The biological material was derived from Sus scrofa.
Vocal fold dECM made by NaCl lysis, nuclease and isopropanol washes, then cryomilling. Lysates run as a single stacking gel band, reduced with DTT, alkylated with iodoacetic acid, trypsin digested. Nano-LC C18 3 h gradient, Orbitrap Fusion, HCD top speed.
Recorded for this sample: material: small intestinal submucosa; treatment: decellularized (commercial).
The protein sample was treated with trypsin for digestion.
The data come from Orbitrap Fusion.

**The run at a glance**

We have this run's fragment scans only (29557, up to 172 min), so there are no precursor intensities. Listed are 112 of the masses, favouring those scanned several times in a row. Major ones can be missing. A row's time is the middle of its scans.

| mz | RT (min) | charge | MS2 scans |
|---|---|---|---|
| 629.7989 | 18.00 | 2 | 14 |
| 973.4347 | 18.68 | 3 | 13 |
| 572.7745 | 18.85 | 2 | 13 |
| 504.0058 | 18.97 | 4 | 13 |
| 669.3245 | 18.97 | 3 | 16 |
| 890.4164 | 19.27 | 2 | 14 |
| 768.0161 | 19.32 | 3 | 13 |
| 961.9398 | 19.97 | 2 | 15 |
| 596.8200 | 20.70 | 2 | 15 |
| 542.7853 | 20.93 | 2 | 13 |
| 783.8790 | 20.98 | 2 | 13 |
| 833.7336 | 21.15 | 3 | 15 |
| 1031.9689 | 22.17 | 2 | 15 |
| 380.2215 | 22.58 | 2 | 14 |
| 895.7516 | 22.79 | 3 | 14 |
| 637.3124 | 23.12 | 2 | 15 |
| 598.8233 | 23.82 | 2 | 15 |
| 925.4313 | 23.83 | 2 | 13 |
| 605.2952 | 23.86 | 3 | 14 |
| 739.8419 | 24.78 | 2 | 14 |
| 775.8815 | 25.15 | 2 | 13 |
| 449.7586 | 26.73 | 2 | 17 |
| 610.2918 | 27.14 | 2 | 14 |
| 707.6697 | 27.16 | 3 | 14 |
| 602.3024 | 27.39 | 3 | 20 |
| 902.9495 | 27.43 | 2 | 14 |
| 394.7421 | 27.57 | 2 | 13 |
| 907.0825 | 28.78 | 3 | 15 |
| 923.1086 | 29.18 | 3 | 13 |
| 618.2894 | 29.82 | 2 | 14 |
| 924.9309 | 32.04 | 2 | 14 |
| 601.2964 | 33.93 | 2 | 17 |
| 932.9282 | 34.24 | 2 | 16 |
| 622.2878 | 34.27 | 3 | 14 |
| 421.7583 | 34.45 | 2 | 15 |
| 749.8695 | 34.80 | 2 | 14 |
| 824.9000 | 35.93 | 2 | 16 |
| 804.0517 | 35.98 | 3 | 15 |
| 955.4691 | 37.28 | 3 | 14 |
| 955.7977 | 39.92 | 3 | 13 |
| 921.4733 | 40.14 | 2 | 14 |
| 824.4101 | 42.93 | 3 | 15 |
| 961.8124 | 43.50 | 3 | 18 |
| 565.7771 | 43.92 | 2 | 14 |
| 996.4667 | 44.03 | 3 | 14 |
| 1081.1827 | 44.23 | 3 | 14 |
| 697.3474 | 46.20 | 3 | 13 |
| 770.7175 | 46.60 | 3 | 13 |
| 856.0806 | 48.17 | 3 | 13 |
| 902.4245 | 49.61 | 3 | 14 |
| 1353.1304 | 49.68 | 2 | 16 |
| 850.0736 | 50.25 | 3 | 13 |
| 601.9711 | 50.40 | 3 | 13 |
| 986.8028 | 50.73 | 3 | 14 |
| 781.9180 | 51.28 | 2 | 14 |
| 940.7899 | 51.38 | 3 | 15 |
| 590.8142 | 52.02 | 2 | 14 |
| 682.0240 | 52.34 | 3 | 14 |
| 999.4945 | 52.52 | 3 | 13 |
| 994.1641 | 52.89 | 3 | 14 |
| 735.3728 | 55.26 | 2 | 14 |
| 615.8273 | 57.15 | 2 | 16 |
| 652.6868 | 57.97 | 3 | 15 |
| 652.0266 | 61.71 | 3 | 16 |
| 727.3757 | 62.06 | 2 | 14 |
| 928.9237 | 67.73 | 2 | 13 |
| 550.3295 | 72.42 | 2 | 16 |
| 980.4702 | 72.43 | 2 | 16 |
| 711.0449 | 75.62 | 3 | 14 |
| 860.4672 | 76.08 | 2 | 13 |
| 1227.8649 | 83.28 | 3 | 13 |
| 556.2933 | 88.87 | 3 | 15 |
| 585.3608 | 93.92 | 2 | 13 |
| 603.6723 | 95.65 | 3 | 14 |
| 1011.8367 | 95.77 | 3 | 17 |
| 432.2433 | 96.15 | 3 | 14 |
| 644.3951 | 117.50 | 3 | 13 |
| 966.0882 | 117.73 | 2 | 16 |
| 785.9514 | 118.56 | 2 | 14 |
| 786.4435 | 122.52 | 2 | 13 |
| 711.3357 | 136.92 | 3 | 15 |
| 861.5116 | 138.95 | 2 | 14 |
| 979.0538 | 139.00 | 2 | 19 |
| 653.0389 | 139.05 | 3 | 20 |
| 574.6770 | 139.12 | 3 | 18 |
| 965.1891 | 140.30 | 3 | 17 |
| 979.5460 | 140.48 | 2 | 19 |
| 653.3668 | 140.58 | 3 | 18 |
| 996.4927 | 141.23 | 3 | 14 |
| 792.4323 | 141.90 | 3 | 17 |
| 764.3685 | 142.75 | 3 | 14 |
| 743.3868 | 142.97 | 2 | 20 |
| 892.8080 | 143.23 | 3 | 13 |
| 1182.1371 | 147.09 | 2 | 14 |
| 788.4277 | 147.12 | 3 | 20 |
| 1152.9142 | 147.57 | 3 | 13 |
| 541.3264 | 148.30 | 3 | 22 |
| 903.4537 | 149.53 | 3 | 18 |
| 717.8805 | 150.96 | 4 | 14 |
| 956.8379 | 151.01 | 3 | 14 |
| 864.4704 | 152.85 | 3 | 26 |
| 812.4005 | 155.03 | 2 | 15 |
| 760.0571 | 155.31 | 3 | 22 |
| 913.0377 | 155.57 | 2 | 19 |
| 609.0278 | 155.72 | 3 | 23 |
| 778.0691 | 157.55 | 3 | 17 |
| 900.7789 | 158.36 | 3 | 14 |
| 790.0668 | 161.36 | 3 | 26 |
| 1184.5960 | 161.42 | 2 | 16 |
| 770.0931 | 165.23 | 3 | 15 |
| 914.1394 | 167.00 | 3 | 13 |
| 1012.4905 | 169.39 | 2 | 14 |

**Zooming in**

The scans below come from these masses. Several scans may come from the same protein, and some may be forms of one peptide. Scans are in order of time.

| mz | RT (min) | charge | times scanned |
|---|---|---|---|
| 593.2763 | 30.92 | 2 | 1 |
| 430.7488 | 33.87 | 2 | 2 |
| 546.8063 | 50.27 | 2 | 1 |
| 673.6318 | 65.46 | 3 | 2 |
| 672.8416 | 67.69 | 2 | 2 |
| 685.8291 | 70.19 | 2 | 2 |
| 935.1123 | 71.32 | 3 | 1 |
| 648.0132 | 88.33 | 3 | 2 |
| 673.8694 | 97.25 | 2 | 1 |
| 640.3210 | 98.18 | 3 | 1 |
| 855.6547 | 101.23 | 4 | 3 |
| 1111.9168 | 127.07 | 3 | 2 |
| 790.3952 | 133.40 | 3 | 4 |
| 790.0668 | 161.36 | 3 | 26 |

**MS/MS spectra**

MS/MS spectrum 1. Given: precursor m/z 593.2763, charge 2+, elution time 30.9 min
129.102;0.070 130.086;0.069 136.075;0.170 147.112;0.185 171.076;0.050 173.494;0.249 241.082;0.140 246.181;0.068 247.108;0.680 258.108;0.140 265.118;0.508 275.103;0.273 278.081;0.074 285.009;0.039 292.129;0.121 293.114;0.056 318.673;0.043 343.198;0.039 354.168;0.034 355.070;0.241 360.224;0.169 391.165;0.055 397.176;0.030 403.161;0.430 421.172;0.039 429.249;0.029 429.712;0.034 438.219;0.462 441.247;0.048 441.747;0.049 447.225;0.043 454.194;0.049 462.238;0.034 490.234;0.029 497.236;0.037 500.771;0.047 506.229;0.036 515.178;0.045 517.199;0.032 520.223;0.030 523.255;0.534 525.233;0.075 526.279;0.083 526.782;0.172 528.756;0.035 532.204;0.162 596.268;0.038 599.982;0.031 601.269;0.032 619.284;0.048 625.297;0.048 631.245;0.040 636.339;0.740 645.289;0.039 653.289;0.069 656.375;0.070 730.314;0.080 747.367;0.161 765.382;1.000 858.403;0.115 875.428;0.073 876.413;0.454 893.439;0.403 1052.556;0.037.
Fragment assignments:
147.112	y1
246.181	y2
360.224	y3
523.255	y4
636.339	y5
318.673	y5^2
765.382	y6
893.439	y7
447.225	y7^2
528.756	y8^2
293.114	b2
421.172	b3
129.102	y1-H2O
130.086	y1-NH3
343.198	y3-NH3
506.229	y4-NH3
747.367	y6-H2O
875.428	y7-H2O
876.413	y7-NH3
438.219	y7-H2O^2
275.103	b2-H2O
403.161	b3-H2O
532.204	b4-H2O
645.289	b5-H2O
265.118	a2
258.108	int QE
278.081	int M[Dioxidation]N
292.129	int YQ
391.165	int LM[Dioxidation]N
490.234	int LM[Dioxidation]NV
136.075	Imm-Y
Suggested sequence: EYQELM[Dioxidation]NVK
Est. probability: 90%
Alternative assignments: none
Protein: Keratin, type II cytoskeletal 8 (A0A480KAI2) (or a close relative)

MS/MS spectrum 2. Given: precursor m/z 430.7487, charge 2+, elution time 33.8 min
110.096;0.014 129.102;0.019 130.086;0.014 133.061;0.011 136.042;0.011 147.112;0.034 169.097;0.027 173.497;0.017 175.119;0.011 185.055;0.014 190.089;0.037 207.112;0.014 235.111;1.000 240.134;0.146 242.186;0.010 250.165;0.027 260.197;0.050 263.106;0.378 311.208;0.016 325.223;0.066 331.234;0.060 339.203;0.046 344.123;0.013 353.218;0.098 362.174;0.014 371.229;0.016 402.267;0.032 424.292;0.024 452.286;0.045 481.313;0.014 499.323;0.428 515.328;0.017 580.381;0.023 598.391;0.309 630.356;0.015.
Fragment assignments:
147.112	y1
260.197	y2
331.234	y3
402.267	y4
499.323	y5
250.165	y5^2
598.391	y6
263.106	b2
362.174	b3
129.102	y1-H2O
130.086	y1-NH3
242.186	y2-H2O
136.042	a1
235.111	a2
169.097	int PA
240.134	int PAA
339.203	int VPAA
353.218	int PAAL
Suggested sequence: M[Dioxidation]VVPAALK
Est. probability: 85%
Alternative assignments: none
Protein: Large ribosomal subunit protein uL13 (A0A8D1MQP2)

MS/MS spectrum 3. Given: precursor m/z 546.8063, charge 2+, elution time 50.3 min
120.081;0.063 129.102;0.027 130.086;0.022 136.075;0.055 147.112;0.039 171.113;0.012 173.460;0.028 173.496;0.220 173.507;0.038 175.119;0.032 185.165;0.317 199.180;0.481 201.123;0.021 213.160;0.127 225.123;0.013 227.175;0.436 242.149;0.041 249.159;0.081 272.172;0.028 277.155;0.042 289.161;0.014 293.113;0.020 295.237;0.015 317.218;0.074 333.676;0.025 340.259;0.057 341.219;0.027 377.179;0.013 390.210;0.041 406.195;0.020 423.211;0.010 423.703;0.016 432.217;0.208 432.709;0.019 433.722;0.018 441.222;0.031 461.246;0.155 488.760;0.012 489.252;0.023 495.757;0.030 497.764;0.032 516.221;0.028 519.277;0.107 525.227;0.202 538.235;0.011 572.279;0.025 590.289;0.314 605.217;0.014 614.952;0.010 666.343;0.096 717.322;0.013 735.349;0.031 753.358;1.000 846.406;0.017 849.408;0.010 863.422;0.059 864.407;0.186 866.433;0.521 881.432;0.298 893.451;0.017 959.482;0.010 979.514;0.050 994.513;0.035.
Fragment assignments:
175.119	y1
289.161	y2
390.210	y3
461.246	y4
590.289	y5
753.358	y6
377.179	y6^2
866.433	y7
433.722	y7^2
979.514	y8
227.175	b2
340.259	b3
572.279	y5-H2O
849.408	y7-NH3
199.180	a2
249.159	int IY-CO
277.155	int IY
293.113	int YQ[Deamidated]
406.195	int IYQ[Deamidated]
519.277	int LIYQ[Deamidated]
136.075	Imm-Y
Suggested sequence: LLIYQ[Deamidated]ATNR
Est. probability: 99%
Alternative assignments: none
Protein: a variant or close relative of Ig-like domain-containing protein (A0A4X1W4H6)

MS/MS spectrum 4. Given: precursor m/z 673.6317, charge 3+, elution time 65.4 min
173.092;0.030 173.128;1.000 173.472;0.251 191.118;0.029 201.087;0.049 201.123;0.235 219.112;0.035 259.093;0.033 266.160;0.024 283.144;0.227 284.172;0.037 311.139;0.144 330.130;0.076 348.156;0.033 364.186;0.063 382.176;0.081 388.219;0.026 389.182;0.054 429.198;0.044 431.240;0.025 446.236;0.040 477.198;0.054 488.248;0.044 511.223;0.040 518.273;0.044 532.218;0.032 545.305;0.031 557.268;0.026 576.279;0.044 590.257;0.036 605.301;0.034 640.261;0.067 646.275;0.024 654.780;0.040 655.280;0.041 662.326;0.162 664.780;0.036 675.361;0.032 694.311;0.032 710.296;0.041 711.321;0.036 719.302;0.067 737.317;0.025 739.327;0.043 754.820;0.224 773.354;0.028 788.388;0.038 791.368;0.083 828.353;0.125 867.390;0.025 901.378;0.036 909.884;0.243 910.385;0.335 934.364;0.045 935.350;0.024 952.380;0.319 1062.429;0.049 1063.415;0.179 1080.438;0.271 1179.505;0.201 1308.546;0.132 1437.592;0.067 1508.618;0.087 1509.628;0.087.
Fragment assignments:
284.172	y2
431.240	y3
518.273	y4
605.301	y5
662.326	y6
791.368	y7
952.380	y8
1080.438	y9
1179.505	y10
590.257	y10^2
1308.546	y11
654.780	y11^2
1437.592	y12
719.302	y12^2
1508.618	y13
754.820	y13^2
828.353	y14^2
909.884	y15^2
201.123	b2
364.186	b3
266.160	y2-H2O
773.354	y7-H2O
934.364	y8-H2O
935.350	y8-NH3
1062.429	y9-H2O
1063.415	y9-NH3
710.296	y12-H2O^2
901.378	y15-NH3^2
173.128	a2
173.092	int AE-CO
191.118	int FA-CO
201.087	int AE
219.112	int FA
259.093	int EE
283.144	int YF-CO
311.139	int YF
330.130	int AEE
348.156	int FAE
382.176	int YFA
429.198	int AEEV
477.198	int FAEE
655.280	y11^2 iso1
910.385	y15^2 iso1
1509.628	y13 iso1
Suggested sequence: TVYFAEEVQC[Carboxymethyl]EGSSFHK
Est. probability: 99%
Alternative assignments: none
Protein: Cysteine and glycine-rich protein 1 (CSRP1, A0A8D0PXJ1)

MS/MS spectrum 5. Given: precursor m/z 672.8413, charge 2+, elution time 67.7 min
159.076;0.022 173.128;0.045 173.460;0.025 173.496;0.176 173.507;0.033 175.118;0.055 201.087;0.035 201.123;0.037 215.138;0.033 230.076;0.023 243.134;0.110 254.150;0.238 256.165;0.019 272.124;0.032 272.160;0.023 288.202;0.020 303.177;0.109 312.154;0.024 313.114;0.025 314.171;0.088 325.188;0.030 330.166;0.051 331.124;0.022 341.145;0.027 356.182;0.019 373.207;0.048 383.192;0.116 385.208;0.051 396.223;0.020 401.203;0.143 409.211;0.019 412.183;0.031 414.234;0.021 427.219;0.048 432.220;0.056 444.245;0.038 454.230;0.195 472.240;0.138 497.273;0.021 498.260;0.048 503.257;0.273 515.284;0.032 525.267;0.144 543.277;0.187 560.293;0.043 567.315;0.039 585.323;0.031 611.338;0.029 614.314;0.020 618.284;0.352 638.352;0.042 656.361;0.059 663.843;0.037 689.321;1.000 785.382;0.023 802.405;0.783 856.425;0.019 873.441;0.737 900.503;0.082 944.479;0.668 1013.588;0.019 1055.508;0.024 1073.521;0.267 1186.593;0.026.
Fragment assignments:
175.118	y1
303.177	y2
432.220	y3
503.257	y4
618.284	y5
689.321	y6
802.405	y7
873.441	y8
944.479	y9
1073.521	y10
159.076	b2
272.160	b3
401.203	b4
472.240	b5
543.277	b6
656.361	b7
785.382	y7-NH3
1055.508	y10-H2O
254.150	b3-H2O
383.192	b4-H2O
454.230	b5-H2O
525.267	b6-H2O
638.352	b7-H2O
373.207	a4
444.245	a5
515.284	a6
173.128	int SL-CO
201.087	int EA
201.123	int SL
215.138	int LE-CO
243.134	int LE
256.165	int AAI
272.124	int EAA
312.154	int SLE-H2O
314.171	int LEA
330.166	int SLE
385.208	int LEAA
Suggested sequence: ASLEAAIADAEQR
Est. probability: 99%
Alternative assignments: none
Protein: Keratin, type II cytoskeletal 8 (A0A480KAI2) (or a close relative)

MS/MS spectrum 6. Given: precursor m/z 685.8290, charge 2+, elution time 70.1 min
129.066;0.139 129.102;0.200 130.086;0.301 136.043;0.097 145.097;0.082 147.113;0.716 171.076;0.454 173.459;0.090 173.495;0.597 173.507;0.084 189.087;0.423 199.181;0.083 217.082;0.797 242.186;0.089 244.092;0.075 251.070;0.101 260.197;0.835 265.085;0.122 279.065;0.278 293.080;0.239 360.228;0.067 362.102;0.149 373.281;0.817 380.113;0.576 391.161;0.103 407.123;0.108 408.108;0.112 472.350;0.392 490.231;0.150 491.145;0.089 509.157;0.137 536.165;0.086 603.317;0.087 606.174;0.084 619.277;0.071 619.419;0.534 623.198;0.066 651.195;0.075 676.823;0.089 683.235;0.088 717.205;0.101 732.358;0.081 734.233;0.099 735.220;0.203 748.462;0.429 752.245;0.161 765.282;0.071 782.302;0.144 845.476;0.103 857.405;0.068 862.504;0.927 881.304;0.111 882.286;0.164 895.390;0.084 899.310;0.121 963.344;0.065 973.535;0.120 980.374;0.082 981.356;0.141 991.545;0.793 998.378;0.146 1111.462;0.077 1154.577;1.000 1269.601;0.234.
Fragment assignments:
147.113	y1
260.197	y2
373.281	y3
472.350	y4
619.419	y5
748.462	y6
862.504	y7
991.545	y8
1154.577	y9
1269.601	y10
217.082	b2
380.113	b3
509.157	b4
623.198	b5
752.245	b6
899.310	b7
998.378	b8
1111.462	b9
129.102	y1-H2O
130.086	y1-NH3
242.186	y2-H2O
845.476	y7-NH3
973.535	y8-H2O
362.102	b3-H2O
491.145	b4-H2O
606.174	b5-NH3
734.233	b6-H2O
735.220	b6-NH3
881.304	b7-H2O
882.286	b7-NH3
980.374	b8-H2O
981.356	b8-NH3
189.087	a2
676.823	prec-H2O^2
244.092	int EN
251.070	int DM[Dioxidation]-CO
265.085	int M[Dioxidation]E-CO
279.065	int DM[Dioxidation]
293.080	int M[Dioxidation]E
360.228	int FVI
391.161	int NEF
407.123	int M[Dioxidation]EN
408.108	int DM[Dioxidation]E
490.231	int NEFV
536.165	int M[Dioxidation]ENE
Suggested sequence: TDM[Dioxidation]ENEFVIIK
Est. probability: 90%
Alternative assignments: none
Protein: Keratin, type II cytoskeletal 8 (A0A480KAI2) (or a close relative)

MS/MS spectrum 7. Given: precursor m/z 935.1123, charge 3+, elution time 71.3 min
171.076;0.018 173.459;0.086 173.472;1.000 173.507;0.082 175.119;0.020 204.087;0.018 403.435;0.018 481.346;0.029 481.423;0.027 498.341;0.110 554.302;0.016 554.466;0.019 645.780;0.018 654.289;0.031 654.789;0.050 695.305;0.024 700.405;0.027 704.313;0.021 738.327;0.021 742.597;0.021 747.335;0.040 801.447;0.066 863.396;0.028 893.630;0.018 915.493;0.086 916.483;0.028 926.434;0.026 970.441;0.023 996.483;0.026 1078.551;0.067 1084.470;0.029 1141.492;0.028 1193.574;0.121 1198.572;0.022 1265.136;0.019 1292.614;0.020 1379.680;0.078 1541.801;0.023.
Fragment assignments:
175.119	y1
498.341	y4
700.405	y6
801.447	y7
915.493	y8
1078.551	y9
1193.574	y10
1379.680	y12
970.441	b8
1084.470	b9
1141.492	b10
863.396	b16^2
654.289	b12-H2O^2
654.789	b12-NH3^2
704.313	b13-NH3^2
747.335	b14-H2O^2
Suggested sequence: IQGM[Oxidation]EH[Oxidation]LENGPSVSVDYNTSDPLIR
Est. probability: 35%
Alternative assignments: none
Protein: Tensin 1 (A0A8D1EGZ7), if the peptide is right

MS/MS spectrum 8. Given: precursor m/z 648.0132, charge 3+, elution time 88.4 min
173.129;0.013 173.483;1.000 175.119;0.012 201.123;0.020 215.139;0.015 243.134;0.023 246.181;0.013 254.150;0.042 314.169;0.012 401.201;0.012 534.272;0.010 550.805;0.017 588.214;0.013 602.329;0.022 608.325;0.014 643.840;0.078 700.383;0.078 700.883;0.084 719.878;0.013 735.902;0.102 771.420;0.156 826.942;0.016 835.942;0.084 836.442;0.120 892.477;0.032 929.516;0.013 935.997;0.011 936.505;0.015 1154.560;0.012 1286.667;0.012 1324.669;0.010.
Fragment assignments:
246.181	y2
550.805	y10^2
608.325	y11^2
1286.667	y12
643.840	y12^2
700.383	y13^2
735.902	y14^2
771.420	y15^2
835.942	y16^2
892.477	y17^2
935.997	y18^2
401.201	b4
826.942	y16-H2O^2
254.150	b3-H2O
314.169	int LEA
700.883	y13^2 iso1
836.442	y16^2 iso1
936.505	y18^2 iso1
Suggested sequence: ASLEAAIADAEQRGELAVK
Est. probability: 99%
Alternative assignments: none
Protein: Keratin, type II cytoskeletal 8 (A0A480KAI2) (or a close relative)

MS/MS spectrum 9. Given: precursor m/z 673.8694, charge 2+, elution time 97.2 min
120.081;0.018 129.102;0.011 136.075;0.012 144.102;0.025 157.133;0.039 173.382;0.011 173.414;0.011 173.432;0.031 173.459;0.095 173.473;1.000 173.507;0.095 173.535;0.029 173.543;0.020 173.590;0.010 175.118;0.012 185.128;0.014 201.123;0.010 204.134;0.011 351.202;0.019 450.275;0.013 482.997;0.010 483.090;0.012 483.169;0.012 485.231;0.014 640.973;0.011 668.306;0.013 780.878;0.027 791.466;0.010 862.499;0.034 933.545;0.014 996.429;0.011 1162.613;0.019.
Fragment assignments:
204.134	y2
351.202	y3
450.275	y4
791.466	y7
862.499	y8
933.545	y9
1162.613	y11
185.128	b2
485.231	b5
129.102	y1-H2O
157.133	a2
120.081	Imm-F
Suggested sequence: AIDNAADLLVFGK
Est. probability: 90%
Alternative assignments: none
Protein: Sorting nexin-8 (SNX8, A0A4X1TIY8)

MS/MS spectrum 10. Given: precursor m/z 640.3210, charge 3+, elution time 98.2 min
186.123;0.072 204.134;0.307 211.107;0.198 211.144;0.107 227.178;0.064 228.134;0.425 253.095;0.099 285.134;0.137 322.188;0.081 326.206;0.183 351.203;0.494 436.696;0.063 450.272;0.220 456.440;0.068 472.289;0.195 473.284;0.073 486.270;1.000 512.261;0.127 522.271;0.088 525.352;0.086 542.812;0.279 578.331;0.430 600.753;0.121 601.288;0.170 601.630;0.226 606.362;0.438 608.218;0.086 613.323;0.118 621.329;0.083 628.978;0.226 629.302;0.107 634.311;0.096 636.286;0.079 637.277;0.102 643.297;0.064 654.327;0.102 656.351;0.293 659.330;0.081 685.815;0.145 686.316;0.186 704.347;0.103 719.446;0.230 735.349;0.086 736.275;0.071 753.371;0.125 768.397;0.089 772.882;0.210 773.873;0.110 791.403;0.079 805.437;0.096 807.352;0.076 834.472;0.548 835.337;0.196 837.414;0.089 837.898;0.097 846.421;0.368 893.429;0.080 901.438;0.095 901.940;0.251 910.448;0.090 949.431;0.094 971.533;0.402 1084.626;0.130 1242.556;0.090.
Fragment assignments:
204.134	y2
351.203	y3
450.272	y4
606.362	y6
719.446	y7
834.472	y8
971.533	y9
486.270	y9^2
1084.626	y10
542.812	y10^2
578.331	y11^2
704.347	y13^2
772.882	y14^2
846.421	y15^2
910.448	y16^2
228.134	b2
512.261	b4
835.337	b7
600.753	b10^2
685.815	b12^2
735.349	b13^2
186.123	y2-H2O
837.414	y15-H2O^2
837.898	y15-NH3^2
901.438	y16-H2O^2
901.940	y16-NH3^2
211.107	b2-NH3
807.352	a7
634.311	prec-H2O^3
253.095	int HD
285.134	int FH
322.188	int AIH
686.316	b12^2 iso1
Suggested sequence: VQFHTC[Trioxidation]AIHDLGVVFGK
Est. probability: 85%
Alternative assignments: none
Protein: Tensin 1 (A0A8D1EGZ7)

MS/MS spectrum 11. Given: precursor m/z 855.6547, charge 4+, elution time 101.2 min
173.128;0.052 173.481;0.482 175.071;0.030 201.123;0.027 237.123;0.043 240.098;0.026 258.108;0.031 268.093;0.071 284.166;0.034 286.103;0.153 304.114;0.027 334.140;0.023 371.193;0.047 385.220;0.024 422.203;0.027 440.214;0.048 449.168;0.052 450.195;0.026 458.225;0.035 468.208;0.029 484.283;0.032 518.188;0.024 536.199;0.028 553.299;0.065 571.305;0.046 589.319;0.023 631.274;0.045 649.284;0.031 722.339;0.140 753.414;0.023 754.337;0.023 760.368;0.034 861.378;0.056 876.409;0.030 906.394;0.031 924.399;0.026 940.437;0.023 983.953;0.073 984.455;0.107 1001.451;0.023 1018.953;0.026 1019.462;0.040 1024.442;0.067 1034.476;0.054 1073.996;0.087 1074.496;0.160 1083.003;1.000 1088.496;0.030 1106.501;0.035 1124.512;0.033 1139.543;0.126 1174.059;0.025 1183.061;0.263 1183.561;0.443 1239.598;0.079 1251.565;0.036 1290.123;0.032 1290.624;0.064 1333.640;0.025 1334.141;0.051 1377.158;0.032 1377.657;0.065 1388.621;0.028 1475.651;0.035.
Fragment assignments:
385.220	y3
484.283	y4
861.378	y7
1024.442	y8
1251.565	y10
1388.621	y11
1475.651	y12
876.409	y14^2
940.437	y15^2
983.953	y16^2
1034.476	y17^2
1083.003	y18^2
722.339	y18^3
1139.543	y19^2
1183.061	y20^2
1239.598	y21^2
1290.123	y22^2
1333.640	y23^2
1377.158	y24^2
304.114	b3
1073.996	y18-H2O^2
1074.496	y18-NH3^2
1174.059	y20-H2O^2
286.103	b3-H2O
449.168	b4-H2O
536.199	b5-H2O
649.284	b6-H2O
924.399	b9-H2O
1124.512	b11-H2O
175.071	a2
173.128	int SL-CO
201.123	int SL
984.455	y16^2 iso1
1183.561	y20^2 iso1
1290.624	y22^2 iso1
1334.141	y23^2 iso1
1377.657	y24^2 iso1
Suggested sequence: DSTYSLSSTLSLPTSQYLSHNLYSC[Carboxymethyl]EVTHK
Est. probability: 99%
Alternative assignments: none
Protein: Ig-like domain-containing protein (A0A4X1W4H6)

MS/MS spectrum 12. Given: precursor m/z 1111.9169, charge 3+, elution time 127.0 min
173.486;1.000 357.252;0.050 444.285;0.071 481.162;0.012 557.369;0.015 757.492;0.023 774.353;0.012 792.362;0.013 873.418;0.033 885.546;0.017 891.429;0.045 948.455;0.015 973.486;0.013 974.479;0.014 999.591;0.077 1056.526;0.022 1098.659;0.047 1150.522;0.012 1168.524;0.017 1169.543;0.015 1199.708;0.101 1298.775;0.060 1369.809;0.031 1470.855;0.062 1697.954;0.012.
Fragment assignments:
357.252	y3
444.285	y4
557.369	y5
757.492	y7
885.546	y8
999.591	y9
1098.659	y10
1199.708	y11
1298.775	y12
1369.809	y13
1470.855	y14
792.362	b9
891.429	b10
948.455	b11
774.353	b9-H2O
873.418	b10-H2O
1150.522	b13-H2O
Suggested sequence: GGLGSGM[Dioxidation]SLVGGYGGPSGLGGITAVTVNQSLLSPLK
Est. probability: 35%
Alternative assignments: none
Protein: Keratin, type II cytoskeletal 8 (A0A480KAI2) (or a close relative), if the peptide is right

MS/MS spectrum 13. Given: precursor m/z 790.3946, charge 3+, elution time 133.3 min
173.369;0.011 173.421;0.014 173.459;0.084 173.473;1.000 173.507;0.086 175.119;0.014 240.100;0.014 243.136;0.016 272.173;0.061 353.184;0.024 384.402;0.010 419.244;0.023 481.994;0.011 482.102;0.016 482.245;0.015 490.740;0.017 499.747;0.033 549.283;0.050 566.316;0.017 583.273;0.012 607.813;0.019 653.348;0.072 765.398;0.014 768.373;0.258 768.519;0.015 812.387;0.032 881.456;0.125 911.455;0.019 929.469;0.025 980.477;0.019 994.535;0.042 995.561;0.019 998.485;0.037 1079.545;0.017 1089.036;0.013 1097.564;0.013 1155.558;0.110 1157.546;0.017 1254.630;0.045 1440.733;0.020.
Fragment assignments:
175.119	y1
272.173	y2
419.244	y3
566.316	y4
653.348	y5
768.373	y6
881.456	y7
994.535	y8
1155.558	y9
1254.630	y10
1440.733	y12
929.469	b8
549.283	y4-NH3
240.100	b2-H2O
353.184	b3-H2O
583.273	b5-H2O
812.387	b7-H2O
911.455	b8-H2O
998.485	b9-H2O
1097.564	b10-H2O
243.136	int LE
Suggested sequence: EQLETQTVSVVC[Carboxymethyl]LLN[Deamidated]SFFPR
Est. probability: 99%
Alternative assignments: none
Protein: Ig-like domain-containing protein (A0A4X1W4H6)

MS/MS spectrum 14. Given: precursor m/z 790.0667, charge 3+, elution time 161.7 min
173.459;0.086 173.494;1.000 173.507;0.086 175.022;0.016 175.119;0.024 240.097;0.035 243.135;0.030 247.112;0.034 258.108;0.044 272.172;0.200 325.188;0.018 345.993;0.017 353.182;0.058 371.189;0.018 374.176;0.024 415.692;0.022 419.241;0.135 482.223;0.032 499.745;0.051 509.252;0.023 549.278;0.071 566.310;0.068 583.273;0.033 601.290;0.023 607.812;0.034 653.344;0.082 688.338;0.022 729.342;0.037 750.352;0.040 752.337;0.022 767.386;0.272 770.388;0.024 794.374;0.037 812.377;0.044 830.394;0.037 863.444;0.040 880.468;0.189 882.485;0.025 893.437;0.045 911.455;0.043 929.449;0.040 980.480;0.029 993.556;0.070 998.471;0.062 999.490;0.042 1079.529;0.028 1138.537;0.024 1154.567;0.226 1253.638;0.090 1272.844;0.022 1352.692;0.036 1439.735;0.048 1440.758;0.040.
Against scan 13, the neutral mass is about 0.98 Da lighter. Recurring here: scan 13's b8, y1, y2, y3, y4 and y5. Shifted by that mass: scan 13's y6 to 767.386, y7 to 880.468, y8 to 993.556, y9 to 1154.567, y10 to 1253.638.
Fragment assignments:
175.119	y1
272.172	y2
419.241	y3
566.310	y4
653.344	y5
767.386	y6
880.468	y7
993.556	y8
1154.567	y9
1253.638	y10
1352.692	y11
1439.735	y12
999.490	y17^2
258.108	b2
371.189	b3
601.290	b5
729.342	b6
830.394	b7
929.449	b8
549.278	y4-NH3
750.352	y6-NH3
863.444	y7-NH3
240.097	b2-H2O
353.182	b3-H2O
482.223	b4-H2O
583.273	b5-H2O
812.377	b7-H2O
911.455	b8-H2O
998.471	b9-H2O
243.135	int LE
374.176	int VC[Carboxymethyl]L
Suggested sequence: EQLETQTVSVVC[Carboxymethyl]LLNSFFPR
Est. probability: 99%
Alternative assignments: none
Protein: Ig-like domain-containing protein (A0A4X1W4H6)

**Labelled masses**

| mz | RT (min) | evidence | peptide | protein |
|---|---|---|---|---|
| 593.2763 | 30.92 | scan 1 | EYQELM[Dioxidation]NVK | Keratin, type II cytoskeletal 8 (A0A480KAI2) (or a close relative) |
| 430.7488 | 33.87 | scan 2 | M[Dioxidation]VVPAALK | Large ribosomal subunit protein uL13 (A0A8D1MQP2) |
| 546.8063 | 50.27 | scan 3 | LLIYQ[Deamidated]ATNR | a variant or close relative of Ig-like domain-containing protein (A0A4X1W4H6) |
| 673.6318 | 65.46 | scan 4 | TVYFAEEVQC[Carboxymethyl]EGSSFHK | CSRP1 |
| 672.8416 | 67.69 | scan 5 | ASLEAAIADAEQR | Keratin, type II cytoskeletal 8 (A0A480KAI2) (or a close relative) |
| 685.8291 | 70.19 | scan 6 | TDM[Dioxidation]ENEFVIIK | Keratin, type II cytoskeletal 8 (A0A480KAI2) (or a close relative) |
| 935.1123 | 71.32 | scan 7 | IQGM[Oxidation]EH[Oxidation]LENGPSVSVDYNTSDPLIR (only a guess) | Tensin 1 (A0A8D1EGZ7), if the peptide is right |
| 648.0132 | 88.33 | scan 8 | ASLEAAIADAEQRGELAVK | Keratin, type II cytoskeletal 8 (A0A480KAI2) (or a close relative) |
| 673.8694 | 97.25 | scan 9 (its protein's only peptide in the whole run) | AIDNAADLLVFGK | SNX8 (rests on one peptide) |
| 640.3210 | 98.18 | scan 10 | VQFHTC[Trioxidation]AIHDLGVVFGK | Tensin 1 (A0A8D1EGZ7) |
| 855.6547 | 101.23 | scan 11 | DSTYSLSSTLSLPTSQYLSHNLYSC[Carboxymethyl]EVTHK | Ig-like domain-containing protein (A0A4X1W4H6) |
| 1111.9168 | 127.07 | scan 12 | GGLGSGM[Dioxidation]SLVGGYGGPSGLGGITAVTVNQSLLSPLK (only a guess) | Keratin, type II cytoskeletal 8 (A0A480KAI2) (or a close relative), if the peptide is right |
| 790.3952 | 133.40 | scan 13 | EQLETQTVSVVC[Carboxymethyl]LLN[Deamidated]SFFPR | Ig-like domain-containing protein (A0A4X1W4H6) |
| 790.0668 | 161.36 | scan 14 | EQLETQTVSVVC[Carboxymethyl]LLNSFFPR | Ig-like domain-containing protein (A0A4X1W4H6) |

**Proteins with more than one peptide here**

- Scans 1, 5, 6 and 8: 4 peptides of Keratin, type II cytoskeletal 8 (A0A480KAI2). These scans cover residues 230-240, 372-390 and 416-424 of its 524 residues. Scan 12 may belong here too.
- Scans 3, 11, 13 and 14: 3 peptides of Ig-like domain-containing protein (A0A4X1W4H6) or of its close relatives.